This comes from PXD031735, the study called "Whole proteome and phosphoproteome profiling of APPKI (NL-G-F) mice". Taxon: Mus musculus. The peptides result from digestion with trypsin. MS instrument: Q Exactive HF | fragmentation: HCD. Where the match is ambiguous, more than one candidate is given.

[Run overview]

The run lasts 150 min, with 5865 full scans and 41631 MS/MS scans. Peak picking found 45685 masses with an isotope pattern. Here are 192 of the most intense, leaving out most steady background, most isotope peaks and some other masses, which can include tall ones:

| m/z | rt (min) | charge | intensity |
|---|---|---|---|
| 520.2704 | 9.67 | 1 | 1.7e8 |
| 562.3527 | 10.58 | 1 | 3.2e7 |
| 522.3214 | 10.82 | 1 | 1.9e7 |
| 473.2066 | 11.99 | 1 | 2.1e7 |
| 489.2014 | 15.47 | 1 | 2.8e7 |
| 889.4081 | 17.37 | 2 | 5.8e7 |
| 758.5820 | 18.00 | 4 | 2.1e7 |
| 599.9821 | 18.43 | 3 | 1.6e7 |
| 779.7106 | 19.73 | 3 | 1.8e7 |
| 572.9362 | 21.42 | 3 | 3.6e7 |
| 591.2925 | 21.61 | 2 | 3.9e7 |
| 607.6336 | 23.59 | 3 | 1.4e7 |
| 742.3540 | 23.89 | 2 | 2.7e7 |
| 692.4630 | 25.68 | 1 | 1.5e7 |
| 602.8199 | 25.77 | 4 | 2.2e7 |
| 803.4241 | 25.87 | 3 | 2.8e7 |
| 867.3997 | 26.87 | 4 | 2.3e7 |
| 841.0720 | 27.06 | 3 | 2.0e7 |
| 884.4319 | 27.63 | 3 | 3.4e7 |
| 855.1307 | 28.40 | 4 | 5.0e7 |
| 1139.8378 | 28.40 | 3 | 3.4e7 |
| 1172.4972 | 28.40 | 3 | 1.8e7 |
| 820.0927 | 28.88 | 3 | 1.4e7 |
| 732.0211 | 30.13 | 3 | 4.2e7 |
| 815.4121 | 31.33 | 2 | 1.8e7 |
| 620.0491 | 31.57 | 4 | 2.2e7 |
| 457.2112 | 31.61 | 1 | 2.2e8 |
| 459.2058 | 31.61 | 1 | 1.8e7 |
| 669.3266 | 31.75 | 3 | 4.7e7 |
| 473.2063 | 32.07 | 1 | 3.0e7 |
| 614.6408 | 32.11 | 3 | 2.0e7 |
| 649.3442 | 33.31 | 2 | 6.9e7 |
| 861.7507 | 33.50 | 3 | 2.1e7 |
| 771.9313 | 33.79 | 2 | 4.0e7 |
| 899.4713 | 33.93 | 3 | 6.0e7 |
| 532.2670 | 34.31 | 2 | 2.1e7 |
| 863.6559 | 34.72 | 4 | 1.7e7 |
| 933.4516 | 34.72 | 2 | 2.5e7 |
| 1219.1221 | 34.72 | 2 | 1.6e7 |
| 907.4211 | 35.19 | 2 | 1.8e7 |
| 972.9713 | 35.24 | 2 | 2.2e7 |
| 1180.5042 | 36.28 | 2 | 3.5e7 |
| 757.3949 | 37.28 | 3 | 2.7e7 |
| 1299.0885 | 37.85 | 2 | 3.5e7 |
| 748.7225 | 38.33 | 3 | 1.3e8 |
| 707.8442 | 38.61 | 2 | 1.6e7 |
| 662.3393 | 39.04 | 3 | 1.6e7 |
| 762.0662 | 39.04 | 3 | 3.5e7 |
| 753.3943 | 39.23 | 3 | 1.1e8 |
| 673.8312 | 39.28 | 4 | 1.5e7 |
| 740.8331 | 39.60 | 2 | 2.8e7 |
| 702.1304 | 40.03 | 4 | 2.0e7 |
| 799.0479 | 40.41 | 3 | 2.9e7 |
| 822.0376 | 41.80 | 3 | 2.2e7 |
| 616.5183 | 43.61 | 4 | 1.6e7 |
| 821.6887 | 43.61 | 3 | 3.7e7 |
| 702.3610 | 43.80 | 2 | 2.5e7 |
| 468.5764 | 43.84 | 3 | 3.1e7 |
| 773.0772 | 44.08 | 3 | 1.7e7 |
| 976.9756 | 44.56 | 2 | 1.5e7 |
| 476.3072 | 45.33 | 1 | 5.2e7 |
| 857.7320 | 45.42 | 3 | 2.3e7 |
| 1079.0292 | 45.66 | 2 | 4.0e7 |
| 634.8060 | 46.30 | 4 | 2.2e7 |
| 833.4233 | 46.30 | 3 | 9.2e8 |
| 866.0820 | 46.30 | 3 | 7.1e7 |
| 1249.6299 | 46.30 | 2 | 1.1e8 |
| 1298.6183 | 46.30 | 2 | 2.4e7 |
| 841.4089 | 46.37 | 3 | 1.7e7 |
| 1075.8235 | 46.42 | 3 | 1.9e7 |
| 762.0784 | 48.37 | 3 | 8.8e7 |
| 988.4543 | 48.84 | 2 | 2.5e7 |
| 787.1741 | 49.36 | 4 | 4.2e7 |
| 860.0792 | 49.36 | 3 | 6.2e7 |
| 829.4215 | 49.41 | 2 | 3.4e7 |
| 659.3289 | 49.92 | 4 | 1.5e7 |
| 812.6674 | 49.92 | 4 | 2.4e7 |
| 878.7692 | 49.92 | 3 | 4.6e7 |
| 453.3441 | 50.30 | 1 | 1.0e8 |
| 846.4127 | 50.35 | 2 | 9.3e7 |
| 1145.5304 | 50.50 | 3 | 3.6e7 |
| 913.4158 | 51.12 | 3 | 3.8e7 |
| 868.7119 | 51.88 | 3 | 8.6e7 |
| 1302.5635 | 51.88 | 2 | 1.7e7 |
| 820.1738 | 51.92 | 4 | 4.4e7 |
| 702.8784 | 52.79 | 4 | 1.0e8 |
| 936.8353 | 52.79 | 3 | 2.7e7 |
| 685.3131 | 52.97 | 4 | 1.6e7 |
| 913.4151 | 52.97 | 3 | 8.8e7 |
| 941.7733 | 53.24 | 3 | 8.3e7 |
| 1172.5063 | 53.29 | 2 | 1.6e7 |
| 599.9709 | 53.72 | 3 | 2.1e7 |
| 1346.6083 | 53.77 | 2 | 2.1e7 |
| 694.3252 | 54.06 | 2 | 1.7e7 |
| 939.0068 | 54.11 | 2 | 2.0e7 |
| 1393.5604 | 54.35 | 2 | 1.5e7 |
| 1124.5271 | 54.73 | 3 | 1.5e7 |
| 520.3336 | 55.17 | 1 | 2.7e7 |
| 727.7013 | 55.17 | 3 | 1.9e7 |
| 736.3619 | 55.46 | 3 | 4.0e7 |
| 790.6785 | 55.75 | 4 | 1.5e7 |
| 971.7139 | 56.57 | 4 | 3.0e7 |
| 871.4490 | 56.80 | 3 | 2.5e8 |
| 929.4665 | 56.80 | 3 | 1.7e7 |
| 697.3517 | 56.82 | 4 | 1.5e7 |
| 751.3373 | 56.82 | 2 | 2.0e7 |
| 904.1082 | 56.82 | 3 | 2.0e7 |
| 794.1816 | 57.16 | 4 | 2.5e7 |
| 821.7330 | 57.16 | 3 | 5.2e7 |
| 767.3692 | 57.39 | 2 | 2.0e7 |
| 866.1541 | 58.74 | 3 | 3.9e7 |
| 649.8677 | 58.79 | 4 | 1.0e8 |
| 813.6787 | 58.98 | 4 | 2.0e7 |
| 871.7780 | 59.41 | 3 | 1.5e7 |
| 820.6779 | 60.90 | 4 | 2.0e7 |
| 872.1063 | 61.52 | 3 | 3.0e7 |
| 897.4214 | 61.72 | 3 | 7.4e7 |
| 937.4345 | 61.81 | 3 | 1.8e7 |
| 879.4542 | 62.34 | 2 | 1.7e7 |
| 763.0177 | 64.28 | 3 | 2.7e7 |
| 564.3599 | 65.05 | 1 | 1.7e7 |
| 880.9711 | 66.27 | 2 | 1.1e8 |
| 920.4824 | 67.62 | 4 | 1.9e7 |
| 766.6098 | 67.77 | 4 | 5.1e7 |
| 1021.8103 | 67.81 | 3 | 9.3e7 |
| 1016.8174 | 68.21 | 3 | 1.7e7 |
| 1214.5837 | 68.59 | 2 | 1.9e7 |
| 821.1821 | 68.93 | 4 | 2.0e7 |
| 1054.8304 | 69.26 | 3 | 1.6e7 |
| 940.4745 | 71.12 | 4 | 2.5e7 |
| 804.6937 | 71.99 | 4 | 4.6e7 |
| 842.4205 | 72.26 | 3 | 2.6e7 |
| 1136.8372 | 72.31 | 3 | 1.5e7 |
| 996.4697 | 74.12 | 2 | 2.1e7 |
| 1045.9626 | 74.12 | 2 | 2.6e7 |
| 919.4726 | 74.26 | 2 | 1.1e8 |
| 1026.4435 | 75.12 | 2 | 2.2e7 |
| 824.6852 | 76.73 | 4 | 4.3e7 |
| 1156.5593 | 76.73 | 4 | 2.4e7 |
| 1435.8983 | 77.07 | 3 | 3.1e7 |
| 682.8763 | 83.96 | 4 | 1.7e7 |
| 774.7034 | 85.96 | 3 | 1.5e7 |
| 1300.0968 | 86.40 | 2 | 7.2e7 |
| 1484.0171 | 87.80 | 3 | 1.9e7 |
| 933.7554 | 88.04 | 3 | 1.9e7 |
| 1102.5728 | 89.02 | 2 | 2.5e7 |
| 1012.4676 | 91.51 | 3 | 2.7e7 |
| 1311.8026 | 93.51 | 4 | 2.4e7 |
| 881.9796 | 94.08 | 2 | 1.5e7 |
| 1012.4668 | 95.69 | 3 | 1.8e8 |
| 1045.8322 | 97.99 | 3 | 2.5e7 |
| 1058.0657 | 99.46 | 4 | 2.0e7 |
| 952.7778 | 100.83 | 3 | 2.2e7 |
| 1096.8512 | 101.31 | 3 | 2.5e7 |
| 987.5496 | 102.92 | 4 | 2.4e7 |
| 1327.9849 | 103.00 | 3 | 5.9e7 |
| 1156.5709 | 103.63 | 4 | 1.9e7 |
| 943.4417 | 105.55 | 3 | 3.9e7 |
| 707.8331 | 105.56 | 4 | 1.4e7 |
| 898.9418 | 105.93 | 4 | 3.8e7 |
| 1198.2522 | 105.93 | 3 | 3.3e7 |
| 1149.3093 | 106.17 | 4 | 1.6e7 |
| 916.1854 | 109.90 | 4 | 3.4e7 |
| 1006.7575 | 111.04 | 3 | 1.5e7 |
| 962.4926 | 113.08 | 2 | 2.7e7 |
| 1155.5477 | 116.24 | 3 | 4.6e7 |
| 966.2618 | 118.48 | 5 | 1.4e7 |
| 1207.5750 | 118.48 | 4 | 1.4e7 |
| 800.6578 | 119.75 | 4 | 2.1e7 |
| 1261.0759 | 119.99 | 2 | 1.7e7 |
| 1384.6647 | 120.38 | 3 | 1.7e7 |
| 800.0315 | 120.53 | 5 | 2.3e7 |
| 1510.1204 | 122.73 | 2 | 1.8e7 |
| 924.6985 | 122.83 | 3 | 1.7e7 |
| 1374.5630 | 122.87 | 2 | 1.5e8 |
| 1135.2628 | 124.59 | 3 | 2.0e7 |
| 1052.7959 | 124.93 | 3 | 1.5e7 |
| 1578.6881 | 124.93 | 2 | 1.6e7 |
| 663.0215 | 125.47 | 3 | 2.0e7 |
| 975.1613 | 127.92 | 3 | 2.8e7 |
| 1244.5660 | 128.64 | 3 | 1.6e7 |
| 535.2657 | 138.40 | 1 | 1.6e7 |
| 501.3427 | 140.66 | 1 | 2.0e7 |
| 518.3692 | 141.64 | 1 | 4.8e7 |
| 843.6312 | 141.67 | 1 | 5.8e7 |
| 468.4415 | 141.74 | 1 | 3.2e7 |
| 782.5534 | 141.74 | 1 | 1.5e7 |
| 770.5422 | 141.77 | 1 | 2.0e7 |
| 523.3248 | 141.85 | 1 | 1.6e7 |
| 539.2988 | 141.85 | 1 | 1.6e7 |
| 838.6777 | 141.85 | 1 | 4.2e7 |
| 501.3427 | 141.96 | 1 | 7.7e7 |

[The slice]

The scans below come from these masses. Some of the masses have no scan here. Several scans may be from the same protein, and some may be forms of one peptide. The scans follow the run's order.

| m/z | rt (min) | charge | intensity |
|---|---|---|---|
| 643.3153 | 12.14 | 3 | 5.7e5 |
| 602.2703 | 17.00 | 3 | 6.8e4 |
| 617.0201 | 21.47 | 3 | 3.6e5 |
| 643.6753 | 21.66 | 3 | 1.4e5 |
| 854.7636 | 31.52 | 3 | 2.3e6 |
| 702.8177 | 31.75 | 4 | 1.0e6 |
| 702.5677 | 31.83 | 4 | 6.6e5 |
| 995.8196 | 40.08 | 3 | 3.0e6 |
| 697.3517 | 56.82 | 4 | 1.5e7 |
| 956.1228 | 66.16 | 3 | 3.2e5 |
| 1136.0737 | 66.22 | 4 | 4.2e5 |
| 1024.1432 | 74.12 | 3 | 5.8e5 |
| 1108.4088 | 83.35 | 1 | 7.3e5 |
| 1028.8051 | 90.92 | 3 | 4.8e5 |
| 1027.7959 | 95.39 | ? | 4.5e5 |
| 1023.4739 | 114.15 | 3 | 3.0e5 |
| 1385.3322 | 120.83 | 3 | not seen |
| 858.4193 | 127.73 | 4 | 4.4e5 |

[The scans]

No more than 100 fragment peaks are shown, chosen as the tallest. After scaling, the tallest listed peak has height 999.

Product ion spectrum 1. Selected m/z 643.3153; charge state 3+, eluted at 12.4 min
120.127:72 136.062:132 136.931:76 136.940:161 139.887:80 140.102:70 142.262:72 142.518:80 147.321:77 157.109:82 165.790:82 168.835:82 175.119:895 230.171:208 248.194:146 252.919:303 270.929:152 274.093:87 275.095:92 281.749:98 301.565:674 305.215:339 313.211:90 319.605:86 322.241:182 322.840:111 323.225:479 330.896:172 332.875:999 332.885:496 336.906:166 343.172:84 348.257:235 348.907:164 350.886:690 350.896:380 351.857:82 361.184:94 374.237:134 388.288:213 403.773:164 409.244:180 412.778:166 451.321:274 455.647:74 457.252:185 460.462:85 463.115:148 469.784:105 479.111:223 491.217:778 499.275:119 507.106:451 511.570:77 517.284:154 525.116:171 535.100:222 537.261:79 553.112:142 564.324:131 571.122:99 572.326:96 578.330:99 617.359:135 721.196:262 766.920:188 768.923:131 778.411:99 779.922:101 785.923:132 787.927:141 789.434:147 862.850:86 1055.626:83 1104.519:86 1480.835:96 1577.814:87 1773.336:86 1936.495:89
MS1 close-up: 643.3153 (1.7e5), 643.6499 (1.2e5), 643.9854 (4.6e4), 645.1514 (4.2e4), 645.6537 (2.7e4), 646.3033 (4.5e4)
Candidate: unknown

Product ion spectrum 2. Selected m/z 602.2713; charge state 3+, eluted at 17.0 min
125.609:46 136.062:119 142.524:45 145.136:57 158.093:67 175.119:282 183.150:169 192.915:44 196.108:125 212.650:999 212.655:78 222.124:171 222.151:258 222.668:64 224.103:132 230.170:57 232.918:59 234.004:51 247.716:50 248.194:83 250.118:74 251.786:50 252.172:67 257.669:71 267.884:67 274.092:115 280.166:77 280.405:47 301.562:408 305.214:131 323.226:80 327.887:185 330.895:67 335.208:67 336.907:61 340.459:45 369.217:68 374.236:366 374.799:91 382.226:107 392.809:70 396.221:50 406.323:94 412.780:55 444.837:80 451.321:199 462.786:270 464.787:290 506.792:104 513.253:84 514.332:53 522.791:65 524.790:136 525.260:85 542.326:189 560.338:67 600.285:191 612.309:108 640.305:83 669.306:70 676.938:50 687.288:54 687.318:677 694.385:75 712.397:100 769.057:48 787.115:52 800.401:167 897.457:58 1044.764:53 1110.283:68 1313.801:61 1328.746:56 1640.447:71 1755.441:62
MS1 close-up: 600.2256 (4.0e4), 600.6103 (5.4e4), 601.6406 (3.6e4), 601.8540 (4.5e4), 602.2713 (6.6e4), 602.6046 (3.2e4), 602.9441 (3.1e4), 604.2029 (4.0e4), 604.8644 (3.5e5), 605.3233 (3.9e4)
Candidate: (+304.21)-S(+79.97)PATS(+79.97)PISSNSHR (confidence 0.90) or (+304.21)-S(+79.97)PAT(+79.97)SPISSNSHR (confidence 0.10)
The doubt is over which residue is modified.
Protein: Dual E2 ubiquitin-conjugating enzyme/E3 ubiquitin-protein ligase BIRC6 (Birc6, O88738)
Labelled peaks (best match):
mz,ion
687.32,y6
175.12,y1
600.29,y5
542.33,b3-98
800.40,y7
305.21,whole tag
612.31,a3
513.25,y4
640.31,b3
669.31,y6-18
158.09,y1-17
897.46,y8

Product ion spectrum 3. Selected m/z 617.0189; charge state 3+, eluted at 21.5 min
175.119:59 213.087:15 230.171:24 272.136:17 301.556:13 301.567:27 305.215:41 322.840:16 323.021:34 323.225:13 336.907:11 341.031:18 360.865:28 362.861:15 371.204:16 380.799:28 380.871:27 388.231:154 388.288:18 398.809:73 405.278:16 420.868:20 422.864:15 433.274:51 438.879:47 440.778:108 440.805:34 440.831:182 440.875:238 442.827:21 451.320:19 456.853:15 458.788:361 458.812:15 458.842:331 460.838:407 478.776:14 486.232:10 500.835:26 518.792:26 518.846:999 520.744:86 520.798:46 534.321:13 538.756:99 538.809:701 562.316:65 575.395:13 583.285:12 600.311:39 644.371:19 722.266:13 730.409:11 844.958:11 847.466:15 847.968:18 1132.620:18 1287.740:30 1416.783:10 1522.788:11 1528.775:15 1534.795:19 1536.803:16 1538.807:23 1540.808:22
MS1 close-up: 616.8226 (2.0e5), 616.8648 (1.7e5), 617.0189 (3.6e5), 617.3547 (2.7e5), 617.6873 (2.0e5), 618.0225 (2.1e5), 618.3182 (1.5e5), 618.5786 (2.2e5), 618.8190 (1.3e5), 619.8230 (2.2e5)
Candidate: (+304.21)-QEPASK(+304.21)PDVNR (confidence 0.90)
Protein: Proline-rich transmembrane protein 2 (Prrt2, E9PUL5)
Labelled peaks:
mz,ion
388.23,y3
562.32,b2
175.12,y1
433.27,b1
305.22,whole tag
600.31,y5
1287.74,y9
644.37,y9^2
272.14,y2-17
371.20,y3-17
405.28,a1
534.32,a2
583.29,y5-17
730.41,b4
486.23,y4-17
1416.78,y10

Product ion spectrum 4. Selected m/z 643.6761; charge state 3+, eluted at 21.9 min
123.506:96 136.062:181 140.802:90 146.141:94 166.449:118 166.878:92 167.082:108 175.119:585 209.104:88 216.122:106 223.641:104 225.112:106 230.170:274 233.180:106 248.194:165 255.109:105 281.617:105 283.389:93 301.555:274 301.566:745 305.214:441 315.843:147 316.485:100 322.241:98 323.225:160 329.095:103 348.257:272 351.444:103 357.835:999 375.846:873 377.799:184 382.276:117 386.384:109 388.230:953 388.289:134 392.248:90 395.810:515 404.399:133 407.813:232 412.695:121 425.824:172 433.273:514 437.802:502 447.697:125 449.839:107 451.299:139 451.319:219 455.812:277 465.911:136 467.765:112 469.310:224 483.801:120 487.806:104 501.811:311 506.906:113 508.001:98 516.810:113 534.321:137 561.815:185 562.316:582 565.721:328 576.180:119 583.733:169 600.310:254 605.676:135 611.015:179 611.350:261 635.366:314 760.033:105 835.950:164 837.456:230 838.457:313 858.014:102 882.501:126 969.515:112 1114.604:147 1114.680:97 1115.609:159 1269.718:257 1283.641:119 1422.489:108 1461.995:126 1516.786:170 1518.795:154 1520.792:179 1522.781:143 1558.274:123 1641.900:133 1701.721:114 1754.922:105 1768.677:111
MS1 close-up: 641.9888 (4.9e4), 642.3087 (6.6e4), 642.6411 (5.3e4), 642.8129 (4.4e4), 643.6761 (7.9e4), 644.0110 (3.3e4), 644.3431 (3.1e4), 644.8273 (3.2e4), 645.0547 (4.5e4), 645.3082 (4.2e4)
Against scan 3, this peptide measures about 79.97 Da heavier. Recurring here: scan 3's b1, b2, y1, y3 and y5.
Candidate: (+304.21)-QEPAS(+79.97)K(+304.21)PDVNR (confidence 0.80)
Protein: Proline-rich transmembrane protein 2 (Prrt2, E9PUL5), if the peptide is right
Labelled peaks:
mz,ion
388.23,y3
175.12,y1
562.32,b2
433.27,b1
305.21,whole tag
635.37,y9-98^2
611.35,p-98^3 13C
1269.72,y9-98
600.31,y5
611.02,p-98^3
534.32,a2
516.81,y6^2

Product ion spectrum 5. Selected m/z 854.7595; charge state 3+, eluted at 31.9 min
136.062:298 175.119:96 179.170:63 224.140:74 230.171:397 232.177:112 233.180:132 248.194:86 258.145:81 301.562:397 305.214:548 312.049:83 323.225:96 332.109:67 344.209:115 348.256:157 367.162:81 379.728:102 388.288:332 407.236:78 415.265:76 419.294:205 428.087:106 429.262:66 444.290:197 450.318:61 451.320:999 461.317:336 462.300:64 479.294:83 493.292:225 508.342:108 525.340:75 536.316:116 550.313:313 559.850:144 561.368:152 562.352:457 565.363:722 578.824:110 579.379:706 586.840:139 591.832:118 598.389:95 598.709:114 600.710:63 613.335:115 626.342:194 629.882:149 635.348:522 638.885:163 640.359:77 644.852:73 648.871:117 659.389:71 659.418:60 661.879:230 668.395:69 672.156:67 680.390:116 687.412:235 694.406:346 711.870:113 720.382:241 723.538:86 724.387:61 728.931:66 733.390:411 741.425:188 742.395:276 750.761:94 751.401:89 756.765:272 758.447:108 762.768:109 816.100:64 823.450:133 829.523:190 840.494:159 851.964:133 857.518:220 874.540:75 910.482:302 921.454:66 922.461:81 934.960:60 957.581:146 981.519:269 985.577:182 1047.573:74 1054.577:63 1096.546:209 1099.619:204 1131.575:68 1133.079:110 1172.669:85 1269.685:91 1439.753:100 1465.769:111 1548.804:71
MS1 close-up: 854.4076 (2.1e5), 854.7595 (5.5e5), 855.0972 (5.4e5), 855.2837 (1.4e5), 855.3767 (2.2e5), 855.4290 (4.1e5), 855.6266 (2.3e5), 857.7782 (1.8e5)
Candidate: (+304.21)-RPEAVQNT(+79.97)SVDASEDQK(+304.21) (confidence 0.70) or (+304.21)-RPEAVQNTS(+79.97)VDASEDQK(+304.21) (confidence 0.25)
The doubt is over which residue is modified.
Protein: cGMP-dependent 3',5'-cyclic phosphodiesterase (Pde2a, Q922S4)
Labelled peaks (best match):
mz,ion
451.32,y1
579.38,y2
305.21,whole tag
635.35,b9-98^2
562.35,y2-17
694.41,y3
461.32,b1
550.31,b7^2
910.48,y5
742.40,b11-98^2
981.52,y6
687.41,b3
493.29,b6^2
857.52,b5
1096.55,y7
1099.62,b7
829.52,a5
741.43,b4-17
985.58,b6
840.49,b5-17
561.37,y2-18
957.58,a6
823.45,y4
591.83,b8-98^2
344.21,b3^2
758.45,b4
379.73,b4^2
1269.69,b9-98
332.11,int. SED
429.26,b5^2
659.42,a3

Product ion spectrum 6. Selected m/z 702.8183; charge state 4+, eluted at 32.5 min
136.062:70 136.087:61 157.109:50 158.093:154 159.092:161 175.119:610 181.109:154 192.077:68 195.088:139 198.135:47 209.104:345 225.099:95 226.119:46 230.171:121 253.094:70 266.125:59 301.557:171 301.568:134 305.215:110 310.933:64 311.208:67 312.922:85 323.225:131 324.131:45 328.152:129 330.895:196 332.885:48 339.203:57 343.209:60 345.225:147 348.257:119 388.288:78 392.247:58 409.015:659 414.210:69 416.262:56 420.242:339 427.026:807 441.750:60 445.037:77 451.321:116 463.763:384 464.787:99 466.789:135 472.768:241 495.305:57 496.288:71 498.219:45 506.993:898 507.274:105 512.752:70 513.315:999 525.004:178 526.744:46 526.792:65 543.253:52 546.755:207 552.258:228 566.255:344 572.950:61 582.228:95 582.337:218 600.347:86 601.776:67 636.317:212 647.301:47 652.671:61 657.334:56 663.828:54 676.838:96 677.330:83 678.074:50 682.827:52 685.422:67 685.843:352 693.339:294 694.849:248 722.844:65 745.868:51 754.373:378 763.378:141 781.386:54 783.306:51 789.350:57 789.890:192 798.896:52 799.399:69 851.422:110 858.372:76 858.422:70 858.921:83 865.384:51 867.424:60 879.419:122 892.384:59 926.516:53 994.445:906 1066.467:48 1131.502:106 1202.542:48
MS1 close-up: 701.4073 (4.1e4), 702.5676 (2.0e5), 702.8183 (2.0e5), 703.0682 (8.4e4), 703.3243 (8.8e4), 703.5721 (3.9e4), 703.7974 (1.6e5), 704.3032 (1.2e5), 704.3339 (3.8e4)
Candidate: (+304.21)-DSEGWDHAHGGGTGDTSRS(+79.97)PAGLR picked at isotope +1 (confidence 0.75) or (+304.21)-DSEGWDHAHGGGTGDTS(+79.97)RSPAGLR picked at isotope +1 (confidence 0.15) or (+304.21)-DSEGWDHAHGGGTGDT(+79.97)SRSPAGLR picked at isotope +1 (confidence 0.05)
The doubt is over which residue is modified.
Protein: Rabphilin-3A (Rph3a, P47708)
Labelled peaks (best match):
mz,ion
513.32,y5
994.45,b6
175.12,y1
463.76,y9-98^2
754.37,y16-98^2
685.84,y15-98^2
209.10,int. HA
566.26,b7^2
420.24,b1
693.34,b4
582.34,y6-98
636.32,b3
789.89,y17-98^2
159.09,W immonium
158.09,y1-17
181.11,int. HA-28
345.23,y3
195.09,int. HG
879.42,b5
305.22,whole tag
851.42,a5
1131.50,b7
507.27,b2
225.10,int. DH-28
858.92,y18-98^2 13C
496.29,y5-17
512.75,y9^2
253.09,int. DH
858.42,y18-98^2
601.78,b8^2
892.38,b15^2
266.13,int. AHG
392.25,a1
339.20,int. PAGL
416.26,y4
657.33,y14-98^2
926.52,y9-98
678.07,p-98^4
157.11,y1-18
1202.54,b8
226.12,int. PAG
324.13,int. DHA

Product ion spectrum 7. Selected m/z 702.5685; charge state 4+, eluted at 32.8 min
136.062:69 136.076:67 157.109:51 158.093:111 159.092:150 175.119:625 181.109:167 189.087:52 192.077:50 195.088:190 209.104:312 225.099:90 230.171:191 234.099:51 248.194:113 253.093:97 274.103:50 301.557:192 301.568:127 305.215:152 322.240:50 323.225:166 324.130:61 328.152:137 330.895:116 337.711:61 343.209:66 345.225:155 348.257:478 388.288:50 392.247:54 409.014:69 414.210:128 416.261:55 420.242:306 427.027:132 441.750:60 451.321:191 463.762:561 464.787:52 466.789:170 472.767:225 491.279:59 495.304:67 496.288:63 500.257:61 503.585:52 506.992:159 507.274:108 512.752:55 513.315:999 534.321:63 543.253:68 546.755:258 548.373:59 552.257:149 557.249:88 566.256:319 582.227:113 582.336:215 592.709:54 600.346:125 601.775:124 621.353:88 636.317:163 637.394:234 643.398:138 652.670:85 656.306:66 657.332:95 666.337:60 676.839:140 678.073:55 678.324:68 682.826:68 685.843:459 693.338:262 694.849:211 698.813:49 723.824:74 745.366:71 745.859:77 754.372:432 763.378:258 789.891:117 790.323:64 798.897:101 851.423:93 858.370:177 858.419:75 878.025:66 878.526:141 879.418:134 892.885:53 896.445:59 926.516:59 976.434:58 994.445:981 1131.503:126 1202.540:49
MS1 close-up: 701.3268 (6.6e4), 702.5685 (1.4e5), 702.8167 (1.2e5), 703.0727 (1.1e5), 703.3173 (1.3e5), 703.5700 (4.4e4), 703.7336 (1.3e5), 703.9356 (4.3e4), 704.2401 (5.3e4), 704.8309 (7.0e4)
Candidate: (+304.21)-DSEGWDHAHGGGTGDTSRS(+79.97)PAGLR (confidence 0.60) or (+304.21)-DSEGWDHAHGGGTGDTS(+79.97)RSPAGLR (confidence 0.25) or (+304.21)-DSEGWDHAHGGGTGDT(+79.97)SRSPAGLR (confidence 0.10)
The doubt is over which residue is modified.
Protein: Rabphilin-3A (Rph3a, P47708)
Labelled peaks (best match):
mz,ion
513.32,y5
994.45,b6
175.12,y1
463.76,y9-98^2
685.84,y15-98^2
754.37,y16-98^2
566.26,b7^2
209.10,int. HA
420.24,b1
693.34,b4
582.34,y6-98
195.09,int. HG
181.11,int. HA-28
636.32,b3
345.23,y3
305.22,whole tag
159.09,W immonium
879.42,b5
1131.50,b7
601.78,b8^2
789.89,y17-98^2
158.09,y1-17
507.27,b2
253.09,int. DH
657.33,y14-98^2
851.42,a5
225.10,int. DH-28
557.25,b7-18^2
858.42,y18-98^2
678.32,p-98^4 13C
496.29,y5-17
324.13,int. DHA
926.52,y9-98
976.43,b6-18
512.75,y9^2
678.07,p-98^4
416.26,y4
392.25,a1
189.09,int. TS
157.11,y1-18
274.10,int. SEG
1202.54,b8
698.81,b10^2

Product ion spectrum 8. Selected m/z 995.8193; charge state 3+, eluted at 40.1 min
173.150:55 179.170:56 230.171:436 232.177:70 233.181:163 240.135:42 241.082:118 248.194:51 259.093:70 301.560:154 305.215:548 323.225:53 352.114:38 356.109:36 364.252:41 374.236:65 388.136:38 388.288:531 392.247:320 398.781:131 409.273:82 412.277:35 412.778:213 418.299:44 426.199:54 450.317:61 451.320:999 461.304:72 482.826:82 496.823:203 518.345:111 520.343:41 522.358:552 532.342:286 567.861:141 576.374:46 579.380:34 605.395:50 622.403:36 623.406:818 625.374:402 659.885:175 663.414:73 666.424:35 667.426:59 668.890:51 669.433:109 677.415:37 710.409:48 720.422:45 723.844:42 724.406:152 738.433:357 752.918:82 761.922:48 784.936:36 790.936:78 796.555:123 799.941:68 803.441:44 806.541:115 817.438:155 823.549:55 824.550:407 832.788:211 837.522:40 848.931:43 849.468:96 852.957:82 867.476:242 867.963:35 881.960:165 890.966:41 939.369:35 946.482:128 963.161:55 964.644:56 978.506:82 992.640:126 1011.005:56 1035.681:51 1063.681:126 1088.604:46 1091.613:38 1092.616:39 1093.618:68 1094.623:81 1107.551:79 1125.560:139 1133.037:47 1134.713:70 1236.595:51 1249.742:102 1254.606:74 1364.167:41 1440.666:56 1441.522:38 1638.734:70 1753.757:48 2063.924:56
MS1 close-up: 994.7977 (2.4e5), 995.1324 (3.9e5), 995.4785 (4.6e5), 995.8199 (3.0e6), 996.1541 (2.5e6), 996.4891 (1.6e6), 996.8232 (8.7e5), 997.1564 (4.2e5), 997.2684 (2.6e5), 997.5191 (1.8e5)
Candidate: (+304.21)-SK(+304.21)PAAADS(+79.97)EGEEEEEDTAK(+304.21) (confidence 0.99)
Protein: ATP-binding cassette sub-family F member 1 (Abcf1, Q6P542)
Labelled peaks:
mz,ion
451.32,y1
623.41,y3
522.36,y2
305.22,whole tag
824.55,b2
625.37,b7^2
738.43,y4
392.25,b1
532.34,b5^2
867.48,y5
412.78,b2^2
496.82,b4^2
659.89,b8-98^2
881.96,b12-98^2
817.44,b11-98^2
724.41,b9-98^2
567.86,b6^2
1125.56,y7
946.48,b13-98^2
1063.68,b5
992.64,b4
796.56,a2
241.08,int. EE-18
806.54,b2-18
1249.74,b7
849.47,y5-18
752.92,b10-98^2
978.51,y6-18
1107.55,y7-18
1254.61,y8
461.30,b3^2
1134.71,b6
1638.73,y12-98
259.09,int. EE
2063.92,y17-98
1011.01,b14-98^2
1440.67,y10
964.64,a4
963.16,p-98^3
426.20,int. PAAAD
1236.60,y8-18
1035.68,a5
605.40,y3-18
1753.76,y13-98
1133.04,b16-98^2
720.42,y4-18
240.14,int. PAA
364.25,a1
388.14,int. EEE

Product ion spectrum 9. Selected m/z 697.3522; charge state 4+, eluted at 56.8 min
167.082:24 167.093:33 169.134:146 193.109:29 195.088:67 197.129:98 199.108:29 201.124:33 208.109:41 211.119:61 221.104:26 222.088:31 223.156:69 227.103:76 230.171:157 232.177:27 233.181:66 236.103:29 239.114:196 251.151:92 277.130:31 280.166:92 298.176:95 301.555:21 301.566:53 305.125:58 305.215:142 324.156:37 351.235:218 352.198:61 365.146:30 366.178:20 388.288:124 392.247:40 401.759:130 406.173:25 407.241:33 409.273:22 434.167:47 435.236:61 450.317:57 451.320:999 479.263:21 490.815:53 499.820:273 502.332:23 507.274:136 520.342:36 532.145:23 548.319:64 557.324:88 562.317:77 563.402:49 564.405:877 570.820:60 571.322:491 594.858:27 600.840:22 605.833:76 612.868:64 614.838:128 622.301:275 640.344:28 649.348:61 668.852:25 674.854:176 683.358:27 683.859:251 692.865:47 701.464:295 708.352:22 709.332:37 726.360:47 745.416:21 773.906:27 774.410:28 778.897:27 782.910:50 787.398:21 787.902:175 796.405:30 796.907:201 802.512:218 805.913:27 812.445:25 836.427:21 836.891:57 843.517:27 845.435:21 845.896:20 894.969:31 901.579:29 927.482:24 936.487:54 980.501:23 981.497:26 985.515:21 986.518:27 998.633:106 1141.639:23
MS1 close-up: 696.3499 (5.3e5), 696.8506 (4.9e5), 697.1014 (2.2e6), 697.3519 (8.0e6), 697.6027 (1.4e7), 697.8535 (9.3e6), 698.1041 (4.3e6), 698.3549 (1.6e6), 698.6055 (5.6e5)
Candidate: (+304.21)-SDDSK(+304.21)S(+79.97)SS(+79.97)PEPVTHLK(+304.21) (confidence 0.55) or (+304.21)-SDDSK(+304.21)SS(+79.97)S(+79.97)PEPVTHLK(+304.21) (confidence 0.40)
The doubt is over which residue is modified.
Protein: Rho GTPase-activating protein 1 (Arhgap1, Q5FWK3)
Labelled peaks (best match):
mz,ion
451.32,y1
564.41,y2
571.32,b5^2
701.46,y3
622.30,b3
499.82,y6^2
351.24,y3^2
802.51,y4
239.11,int. TH
169.13,int. PV-28
305.22,whole tag
507.27,b2
401.76,y4^2
998.63,y6
197.13,int. PV
298.18,int. PVT
280.17,int. PVT-18
251.15,int. HL
562.32,b5-18^2
605.83,b6-98^2
227.10,int. PE
223.16,int. HL-28
548.32,int. PVTHL
612.87,y8^2
649.35,b7-98^2
211.12,int. TH-28
435.24,int. PVTH
352.20,int. THL
490.82,y6-18^2
392.25,b1
709.33,b4
324.16,int. PEP
520.34,int. SK(+304.21)
201.12,int. VT
901.58,y5
199.11,int. PE-28
221.10,int. TH-18
1141.64,b5
502.33,int. SK(+304.21)-18
845.90,b10-98^2

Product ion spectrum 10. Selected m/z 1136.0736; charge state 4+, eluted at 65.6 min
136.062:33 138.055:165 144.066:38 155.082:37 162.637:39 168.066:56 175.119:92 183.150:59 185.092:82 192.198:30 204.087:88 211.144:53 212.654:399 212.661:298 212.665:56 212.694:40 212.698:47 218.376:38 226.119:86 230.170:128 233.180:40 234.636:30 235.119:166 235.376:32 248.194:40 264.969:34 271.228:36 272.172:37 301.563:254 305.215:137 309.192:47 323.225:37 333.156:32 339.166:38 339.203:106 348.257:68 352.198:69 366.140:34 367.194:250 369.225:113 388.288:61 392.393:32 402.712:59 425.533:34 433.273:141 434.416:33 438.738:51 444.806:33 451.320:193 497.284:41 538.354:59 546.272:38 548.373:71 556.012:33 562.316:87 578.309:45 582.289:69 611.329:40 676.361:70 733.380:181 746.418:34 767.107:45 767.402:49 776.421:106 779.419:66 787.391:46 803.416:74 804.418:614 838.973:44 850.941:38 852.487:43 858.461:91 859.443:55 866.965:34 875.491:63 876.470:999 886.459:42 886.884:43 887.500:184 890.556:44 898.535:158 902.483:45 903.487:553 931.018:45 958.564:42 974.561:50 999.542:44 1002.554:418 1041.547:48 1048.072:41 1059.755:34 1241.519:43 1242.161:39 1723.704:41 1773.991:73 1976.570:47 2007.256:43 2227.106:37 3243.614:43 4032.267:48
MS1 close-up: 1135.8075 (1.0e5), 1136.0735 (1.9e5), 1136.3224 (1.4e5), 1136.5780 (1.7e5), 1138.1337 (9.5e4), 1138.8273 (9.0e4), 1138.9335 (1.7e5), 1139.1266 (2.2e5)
Candidate: (+304.21)-QENGAVVPLQAGDGEEGPAPQPHSPPSTK(+304.21)T(+79.97)PPANGAPPR (confidence 0.50) or (+304.21)-QENGAVVPLQAGDGEEGPAPQPHSPPS(+79.97)TK(+304.21)TPPANGAPPR (confidence 0.30) or (+304.21)-QENGAVVPLQAGDGEEGPAPQPHSPPST(+79.97)K(+304.21)TPPANGAPPR (confidence 0.15)
The doubt is over which residue is modified.
Protein: Proline-rich transmembrane protein 2 (Prrt2, E9PUL5)
Labelled peaks (best match):
mz,ion
876.47,y9
804.42,b5
903.49,b6
1002.55,b7
887.50,y15-98^2
733.38,b4
235.12,int. PH
433.27,b1
305.22,whole tag
369.23,y3
339.20,int. PLQ
776.42,a5
175.12,y1
562.32,b2
226.12,int. PQ
185.09,int. SP
1773.99,y15-98
676.36,b3
582.29,int. PLQAGD
352.20,y3-17
779.42,y8
875.49,a6
183.15,int. PL-28
859.44,y9-17
211.14,int. PL
438.74,y9^2
974.56,a7
787.39,b5-17
931.02,y16-98^2
838.97,y14-98^2
999.54,y17-98^2
886.46,b6-17
497.28,y5
1048.07,y18-98^2
611.33,y6
155.08,int. GP
272.17,y2

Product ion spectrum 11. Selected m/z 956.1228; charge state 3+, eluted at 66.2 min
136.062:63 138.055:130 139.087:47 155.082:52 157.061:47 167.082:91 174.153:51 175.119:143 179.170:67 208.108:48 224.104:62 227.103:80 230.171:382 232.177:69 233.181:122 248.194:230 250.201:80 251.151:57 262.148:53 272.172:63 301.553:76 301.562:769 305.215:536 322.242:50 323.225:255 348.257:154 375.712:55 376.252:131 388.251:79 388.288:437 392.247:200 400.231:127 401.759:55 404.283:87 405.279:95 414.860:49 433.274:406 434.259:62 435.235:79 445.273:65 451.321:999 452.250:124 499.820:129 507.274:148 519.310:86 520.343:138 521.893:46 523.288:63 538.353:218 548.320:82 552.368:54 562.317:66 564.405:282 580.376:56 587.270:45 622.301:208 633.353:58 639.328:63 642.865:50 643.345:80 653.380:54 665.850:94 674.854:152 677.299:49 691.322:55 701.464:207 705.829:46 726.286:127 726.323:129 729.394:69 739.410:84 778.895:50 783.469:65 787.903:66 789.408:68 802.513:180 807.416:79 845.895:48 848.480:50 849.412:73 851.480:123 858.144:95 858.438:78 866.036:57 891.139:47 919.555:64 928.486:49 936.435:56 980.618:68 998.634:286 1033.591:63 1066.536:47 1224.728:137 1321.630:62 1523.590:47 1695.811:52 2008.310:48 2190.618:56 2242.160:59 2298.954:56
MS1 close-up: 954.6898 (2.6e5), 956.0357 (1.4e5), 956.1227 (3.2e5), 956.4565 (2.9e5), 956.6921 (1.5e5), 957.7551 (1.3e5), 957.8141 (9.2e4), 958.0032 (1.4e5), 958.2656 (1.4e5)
Candidate: (+304.21)-SDDS(+79.97)K(+304.21)SS(+79.97)S(+79.97)PEPVTHLK(+304.21) (confidence 0.50) or (+304.21)-SDDS(+79.97)K(+304.21)S(+79.97)SS(+79.97)PEPVTHLK(+304.21) (confidence 0.35) or (+304.21)-SDDS(+79.97)K(+304.21)S(+79.97)S(+79.97)SPEPVTHLK(+304.21) (confidence 0.10)
The doubt is over which residue is modified.
Protein: Rho GTPase-activating protein 1 (Arhgap1, Q5FWK3)
Labelled peaks (best match):
mz,ion
451.32,y1
305.22,whole tag
998.63,y6
564.41,y2
622.30,b3
701.46,y3
392.25,b1
802.51,y4
507.27,b2
1224.73,y8
499.82,y6^2
548.32,int. PVTHL
435.24,int. PVTH
980.62,y6-18
562.32,b5-98^2
691.32,b4-98
401.76,y4^2

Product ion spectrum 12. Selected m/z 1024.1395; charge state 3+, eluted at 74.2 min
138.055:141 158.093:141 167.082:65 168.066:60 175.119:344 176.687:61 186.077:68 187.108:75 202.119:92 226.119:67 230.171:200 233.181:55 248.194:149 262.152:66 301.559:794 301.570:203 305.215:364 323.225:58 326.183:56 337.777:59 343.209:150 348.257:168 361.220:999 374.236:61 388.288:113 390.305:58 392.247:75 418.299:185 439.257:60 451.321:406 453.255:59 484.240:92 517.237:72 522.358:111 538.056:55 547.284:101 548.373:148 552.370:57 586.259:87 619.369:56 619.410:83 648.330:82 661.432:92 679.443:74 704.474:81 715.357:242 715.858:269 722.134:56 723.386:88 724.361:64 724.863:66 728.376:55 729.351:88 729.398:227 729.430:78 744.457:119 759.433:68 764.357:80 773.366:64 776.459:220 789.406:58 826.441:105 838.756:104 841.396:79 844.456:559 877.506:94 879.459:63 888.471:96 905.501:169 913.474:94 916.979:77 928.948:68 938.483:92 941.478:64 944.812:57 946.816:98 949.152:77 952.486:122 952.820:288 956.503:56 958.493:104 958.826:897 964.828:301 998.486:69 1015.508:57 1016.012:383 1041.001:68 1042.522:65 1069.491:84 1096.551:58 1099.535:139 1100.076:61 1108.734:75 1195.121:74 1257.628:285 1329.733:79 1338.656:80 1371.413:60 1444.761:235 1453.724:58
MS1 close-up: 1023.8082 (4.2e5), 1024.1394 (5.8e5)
Candidate: (+304.21)-ISRDELS(+79.97)LEDSSRGES(+79.97)PVTADVSR picked at isotope +1 (confidence 0.98)
Protein: Stromal interaction molecule 2 (Stim2, P83093)
Labelled peaks:
mz,ion
361.22,y3
844.46,y8
305.22,whole tag
175.12,y1
715.86,y14-98^2 13C
715.36,y14-98^2
1444.76,b10-98
776.46,b4
418.30,b1
905.50,b5
343.21,y3-18
158.09,y1-17
1099.54,y11-98
826.44,y8-18
547.28,y5
888.47,b5-17
877.51,a5
913.47,y9-98
484.24,int. PVTAD
661.43,b3
648.33,y6
1329.73,b9-98
759.43,b4-17
262.15,y2
1042.52,y10-98
453.26,b5^2
390.31,a1

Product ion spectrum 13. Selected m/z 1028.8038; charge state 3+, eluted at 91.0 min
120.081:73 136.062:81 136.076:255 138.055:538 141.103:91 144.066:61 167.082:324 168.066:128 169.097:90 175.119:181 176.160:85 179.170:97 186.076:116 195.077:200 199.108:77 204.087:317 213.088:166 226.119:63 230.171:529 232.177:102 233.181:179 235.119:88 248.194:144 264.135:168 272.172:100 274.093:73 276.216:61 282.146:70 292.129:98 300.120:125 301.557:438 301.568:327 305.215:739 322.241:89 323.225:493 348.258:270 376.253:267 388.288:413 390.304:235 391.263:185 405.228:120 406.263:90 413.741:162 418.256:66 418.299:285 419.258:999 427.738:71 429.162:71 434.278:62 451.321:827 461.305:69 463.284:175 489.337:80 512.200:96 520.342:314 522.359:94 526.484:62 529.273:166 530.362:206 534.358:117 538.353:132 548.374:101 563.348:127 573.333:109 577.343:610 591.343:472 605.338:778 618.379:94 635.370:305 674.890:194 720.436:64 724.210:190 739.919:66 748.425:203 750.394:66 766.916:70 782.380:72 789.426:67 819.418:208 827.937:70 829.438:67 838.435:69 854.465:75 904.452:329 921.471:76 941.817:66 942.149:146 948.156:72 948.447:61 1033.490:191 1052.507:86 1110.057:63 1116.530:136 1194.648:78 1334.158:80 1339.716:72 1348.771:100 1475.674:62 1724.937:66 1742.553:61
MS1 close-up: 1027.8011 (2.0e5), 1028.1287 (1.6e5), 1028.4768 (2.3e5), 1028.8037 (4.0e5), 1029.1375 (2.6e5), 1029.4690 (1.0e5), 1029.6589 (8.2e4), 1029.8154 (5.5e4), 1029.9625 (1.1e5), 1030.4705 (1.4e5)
Candidate: (+304.21)-NWPSDEM(+15.99)PDFPK(+304.21)S(+79.97)DDS(+79.97)K(+304.21) picked at isotope +1 (confidence 0.99)
Protein: Rho GTPase-activating protein 1 (Arhgap1, Q5FWK3)
Labelled peaks:
mz,ion
419.26,b1
451.32,y1
605.34,b2
305.22,whole tag
577.34,a2
904.45,b5
520.34,y2-98
635.37,y3-98
1033.49,b6
391.26,a1
1116.53,b7-64
300.12,int. PSD
120.08,F immonium
429.16,int. PSDE
789.43,b4
750.39,y4-98
1475.67,b10-64

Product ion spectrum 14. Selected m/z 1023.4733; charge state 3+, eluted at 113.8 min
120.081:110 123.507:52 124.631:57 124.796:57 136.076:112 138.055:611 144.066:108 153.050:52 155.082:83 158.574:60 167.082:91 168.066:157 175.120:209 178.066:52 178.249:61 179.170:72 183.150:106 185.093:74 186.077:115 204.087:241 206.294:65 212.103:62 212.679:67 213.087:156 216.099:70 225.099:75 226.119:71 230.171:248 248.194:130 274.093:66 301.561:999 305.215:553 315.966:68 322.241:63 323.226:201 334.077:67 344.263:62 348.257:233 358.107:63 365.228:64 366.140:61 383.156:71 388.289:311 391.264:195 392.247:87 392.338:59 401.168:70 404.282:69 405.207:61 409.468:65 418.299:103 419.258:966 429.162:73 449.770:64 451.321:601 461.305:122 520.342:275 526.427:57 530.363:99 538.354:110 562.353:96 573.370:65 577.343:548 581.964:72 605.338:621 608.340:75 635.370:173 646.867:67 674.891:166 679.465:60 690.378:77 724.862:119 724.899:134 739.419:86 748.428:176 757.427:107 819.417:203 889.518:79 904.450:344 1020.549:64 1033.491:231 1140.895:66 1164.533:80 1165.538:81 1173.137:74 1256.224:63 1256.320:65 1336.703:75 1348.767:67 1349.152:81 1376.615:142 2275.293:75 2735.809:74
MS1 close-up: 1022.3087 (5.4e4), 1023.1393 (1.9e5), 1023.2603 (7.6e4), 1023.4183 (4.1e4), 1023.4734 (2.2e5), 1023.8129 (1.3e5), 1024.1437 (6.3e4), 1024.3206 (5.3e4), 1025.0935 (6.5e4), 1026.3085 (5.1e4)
Candidate: (+304.21)-NWPSDEMPDFPK(+304.21)S(+79.97)DDS(+79.97)K(+304.21) picked at isotope +1 (confidence 0.99)
Protein: Rho GTPase-activating protein 1 (Arhgap1, Q5FWK3)
Labelled peaks:
mz,ion
419.26,b1
605.34,b2
451.32,y1
305.22,whole tag
577.34,a2
904.45,b5
520.34,y2-98
1033.49,b6
391.26,a1
635.37,y3-98
1376.62,b9
120.08,F immonium
1165.54,b7 13C
1164.53,b7
429.16,int. PSDE

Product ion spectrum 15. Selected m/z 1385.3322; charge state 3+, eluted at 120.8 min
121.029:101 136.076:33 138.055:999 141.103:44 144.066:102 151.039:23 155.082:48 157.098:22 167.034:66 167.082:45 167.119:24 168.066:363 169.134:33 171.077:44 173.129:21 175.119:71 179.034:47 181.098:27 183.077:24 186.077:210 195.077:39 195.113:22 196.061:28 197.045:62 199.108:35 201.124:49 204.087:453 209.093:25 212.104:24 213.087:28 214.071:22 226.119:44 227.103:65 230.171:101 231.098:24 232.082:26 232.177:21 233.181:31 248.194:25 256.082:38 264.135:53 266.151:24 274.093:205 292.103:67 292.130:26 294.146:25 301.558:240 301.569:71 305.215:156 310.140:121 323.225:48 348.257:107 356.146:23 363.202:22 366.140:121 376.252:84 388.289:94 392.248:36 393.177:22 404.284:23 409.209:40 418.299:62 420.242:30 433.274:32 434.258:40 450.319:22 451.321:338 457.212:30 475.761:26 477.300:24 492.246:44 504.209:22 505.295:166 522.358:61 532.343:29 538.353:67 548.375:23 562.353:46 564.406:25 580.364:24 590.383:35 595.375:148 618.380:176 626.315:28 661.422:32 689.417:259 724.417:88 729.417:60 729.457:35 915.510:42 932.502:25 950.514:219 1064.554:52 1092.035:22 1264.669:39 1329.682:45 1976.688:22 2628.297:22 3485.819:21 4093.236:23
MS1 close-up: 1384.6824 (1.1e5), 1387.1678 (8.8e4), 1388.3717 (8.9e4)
Candidate: (+304.21)-AELAPETTET(+79.97)PVET(+79.97)PETVQATDLSLNPEEGSK(+304.21) picked at isotope +2 (confidence 0.30) or (+304.21)-AELAPETTET(+79.97)PVETPETVQAT(+79.97)DLSLNPEEGSK(+304.21) picked at isotope +2 (confidence 0.10) or (+304.21)-AELAPET(+79.97)TETPVET(+79.97)PETVQATDLSLNPEEGSK(+304.21) picked at isotope +2 (confidence 0.10) or (+304.21)-AELAPETTET(+79.97)PVETPET(+79.97)VQATDLSLNPEEGSK(+304.21) picked at isotope +2 (confidence 0.10)
The doubt is over which residue is modified.
Protein: Proline-rich transmembrane protein 2 (Prrt2, E9PUL5), if the peptide is right
Labelled peaks (best match):
mz,ion
451.32,y1
689.42,b4
950.51,y6
618.38,b3
505.30,b2
305.22,whole tag
595.38,y3
348.26,a1
724.42,y4
376.25,b1
538.35,y2
1064.55,y7
1329.68,b10-98
915.51,b6
1264.67,y9
590.38,a3
661.42,a4
626.32,int. PETVQA
475.76,y6^2
932.50,y6-18
477.30,a2
356.15,int. PEE

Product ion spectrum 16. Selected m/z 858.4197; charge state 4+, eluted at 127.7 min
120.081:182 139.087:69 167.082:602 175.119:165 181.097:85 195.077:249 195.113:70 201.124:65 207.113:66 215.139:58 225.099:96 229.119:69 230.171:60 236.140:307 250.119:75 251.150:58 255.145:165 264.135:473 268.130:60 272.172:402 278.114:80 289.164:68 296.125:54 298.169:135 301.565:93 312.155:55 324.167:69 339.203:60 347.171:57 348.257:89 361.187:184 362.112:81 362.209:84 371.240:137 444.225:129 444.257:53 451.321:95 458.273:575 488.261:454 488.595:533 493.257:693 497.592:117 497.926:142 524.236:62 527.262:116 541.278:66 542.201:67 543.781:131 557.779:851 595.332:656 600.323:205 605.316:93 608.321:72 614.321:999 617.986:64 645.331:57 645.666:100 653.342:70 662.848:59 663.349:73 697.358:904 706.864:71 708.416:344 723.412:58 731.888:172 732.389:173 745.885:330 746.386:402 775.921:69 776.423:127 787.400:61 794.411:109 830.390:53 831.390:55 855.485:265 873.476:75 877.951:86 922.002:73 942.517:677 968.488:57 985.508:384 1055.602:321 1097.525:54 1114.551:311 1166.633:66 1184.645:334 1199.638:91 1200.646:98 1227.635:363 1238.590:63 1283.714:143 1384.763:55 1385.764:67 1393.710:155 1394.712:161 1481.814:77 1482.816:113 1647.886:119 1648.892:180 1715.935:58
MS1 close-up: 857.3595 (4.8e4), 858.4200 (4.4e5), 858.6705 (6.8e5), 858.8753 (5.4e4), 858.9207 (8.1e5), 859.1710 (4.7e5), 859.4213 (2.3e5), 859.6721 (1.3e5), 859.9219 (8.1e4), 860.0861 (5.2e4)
Candidate: (+304.21)-FRDFDELPS(+79.97)PPPS(+79.97)PTVEISFLHSVPR (confidence 0.95)
Protein: G-protein coupled receptor 165 (Gpr165, Q3V3A3)
Labelled peaks:
mz,ion
614.32,b7^2
697.36,b9-98^2
557.78,b6^2
493.26,b5^2
942.52,y8
595.33,y5
458.27,y4
272.17,y2
746.39,b10-98^2 13C
985.51,b5
1227.64,b7
708.42,y6
1184.65,y10
745.89,b10-98^2
1055.60,y9
1114.55,b6
855.49,y7
120.08,F immonium
1648.89,y15-98 13C
255.15,y2-17
175.12,y1
1394.71,b9-98 13C
1393.71,b9-98
1283.71,y11
371.24,y3
298.17,y5^2
776.42,y14-98^2 13C
1647.89,y15-98
1482.82,y13 13C
794.41,b11-98^2
1200.65,a7 13C
225.10,int. HS
605.32,b7-18^2
1199.64,a7
362.21,b3^2
362.11,int. PS(+79.97)P
1481.81,y13
663.35,b8^2 13C
195.11,int. PP
229.12,int. VE
324.17,int. HSV
775.92,y14-98^2
289.16,y5-18^2
1385.76,y12 13C
1166.63,y10-18
201.12,int. TV
662.85,b8^2
251.15,int. LH
723.41,b3
968.49,b5-17
1384.76,y12
1097.53,b6-17

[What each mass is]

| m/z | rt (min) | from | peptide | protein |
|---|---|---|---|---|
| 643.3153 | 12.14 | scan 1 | not assigned | - |
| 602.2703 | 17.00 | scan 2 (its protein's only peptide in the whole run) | (+304.21)-S(+79.97)PATS(+79.97)PISSNSHR (site uncertain) | Birc6 (rests on one peptide) |
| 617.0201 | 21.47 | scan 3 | (+304.21)-QEPASK(+304.21)PDVNR | Prrt2 |
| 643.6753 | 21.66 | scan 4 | (+304.21)-QEPAS(+79.97)K(+304.21)PDVNR (uncertain) | Prrt2, if the peptide is right |
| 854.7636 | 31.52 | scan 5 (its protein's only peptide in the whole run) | (+304.21)-RPEAVQNT(+79.97)SVDASEDQK(+304.21) (site uncertain) | Pde2a (rests on one peptide) |
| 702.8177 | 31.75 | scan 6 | (+304.21)-DSEGWDHAHGGGTGDTSRS(+79.97)PAGLR picked at isotope +1 (site uncertain) | Rph3a |
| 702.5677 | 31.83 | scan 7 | (+304.21)-DSEGWDHAHGGGTGDTSRS(+79.97)PAGLR (site uncertain) | Rph3a |
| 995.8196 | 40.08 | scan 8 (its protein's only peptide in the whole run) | (+304.21)-SK(+304.21)PAAADS(+79.97)EGEEEEEDTAK(+304.21) | Abcf1 (rests on one peptide) |
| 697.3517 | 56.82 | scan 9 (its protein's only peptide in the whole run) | (+304.21)-SDDSK(+304.21)S(+79.97)SS(+79.97)PEPVTHLK(+304.21) (site uncertain) | Arhgap1 (rests on one peptide) |
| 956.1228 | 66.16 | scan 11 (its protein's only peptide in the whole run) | (+304.21)-SDDS(+79.97)K(+304.21)SS(+79.97)S(+79.97)PEPVTHLK(+304.21) (site uncertain) | Arhgap1 (rests on one peptide) |
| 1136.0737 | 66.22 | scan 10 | (+304.21)-QENGAVVPLQAGDGEEGPAPQPHSPPSTK(+304.21)T(+79.97)PPANGAPPR (site uncertain) | Prrt2 |
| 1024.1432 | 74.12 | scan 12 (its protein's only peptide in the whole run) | (+304.21)-ISRDELS(+79.97)LEDSSRGES(+79.97)PVTADVSR picked at isotope +1 | Stim2 (rests on one peptide) |
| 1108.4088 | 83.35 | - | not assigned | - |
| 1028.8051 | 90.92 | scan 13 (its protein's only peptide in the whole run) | (+304.21)-NWPSDEM(+15.99)PDFPK(+304.21)S(+79.97)DDS(+79.97)K(+304.21) picked at isotope +1 | Arhgap1 (rests on one peptide) |
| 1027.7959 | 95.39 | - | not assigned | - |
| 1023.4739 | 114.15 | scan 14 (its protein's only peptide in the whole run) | (+304.21)-NWPSDEMPDFPK(+304.21)S(+79.97)DDS(+79.97)K(+304.21) picked at isotope +1 | Arhgap1 (rests on one peptide) |
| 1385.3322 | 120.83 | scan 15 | (+304.21)-AELAPETTET(+79.97)PVET(+79.97)PETVQATDLSLNPEEGSK(+304.21) picked at isotope +2 (only a guess) | Prrt2, if the peptide is right |
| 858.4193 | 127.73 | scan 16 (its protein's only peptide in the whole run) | (+304.21)-FRDFDELPS(+79.97)PPPS(+79.97)PTVEISFLHSVPR | Gpr165 (rests on one peptide) |

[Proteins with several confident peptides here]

- Scans 3 and 10: 2 peptides of Proline-rich transmembrane protein 2 (Prrt2, E9PUL5). These scans cover residues 108-118 and 185-223 of its 346 residues. Scans 4 and 15 may belong here too.
- Scans 9, 11, 13 and 14: 2 peptides of Rho GTPase-activating protein 1 (Arhgap1, Q5FWK3). These scans cover residues 32-59 of its 439 residues.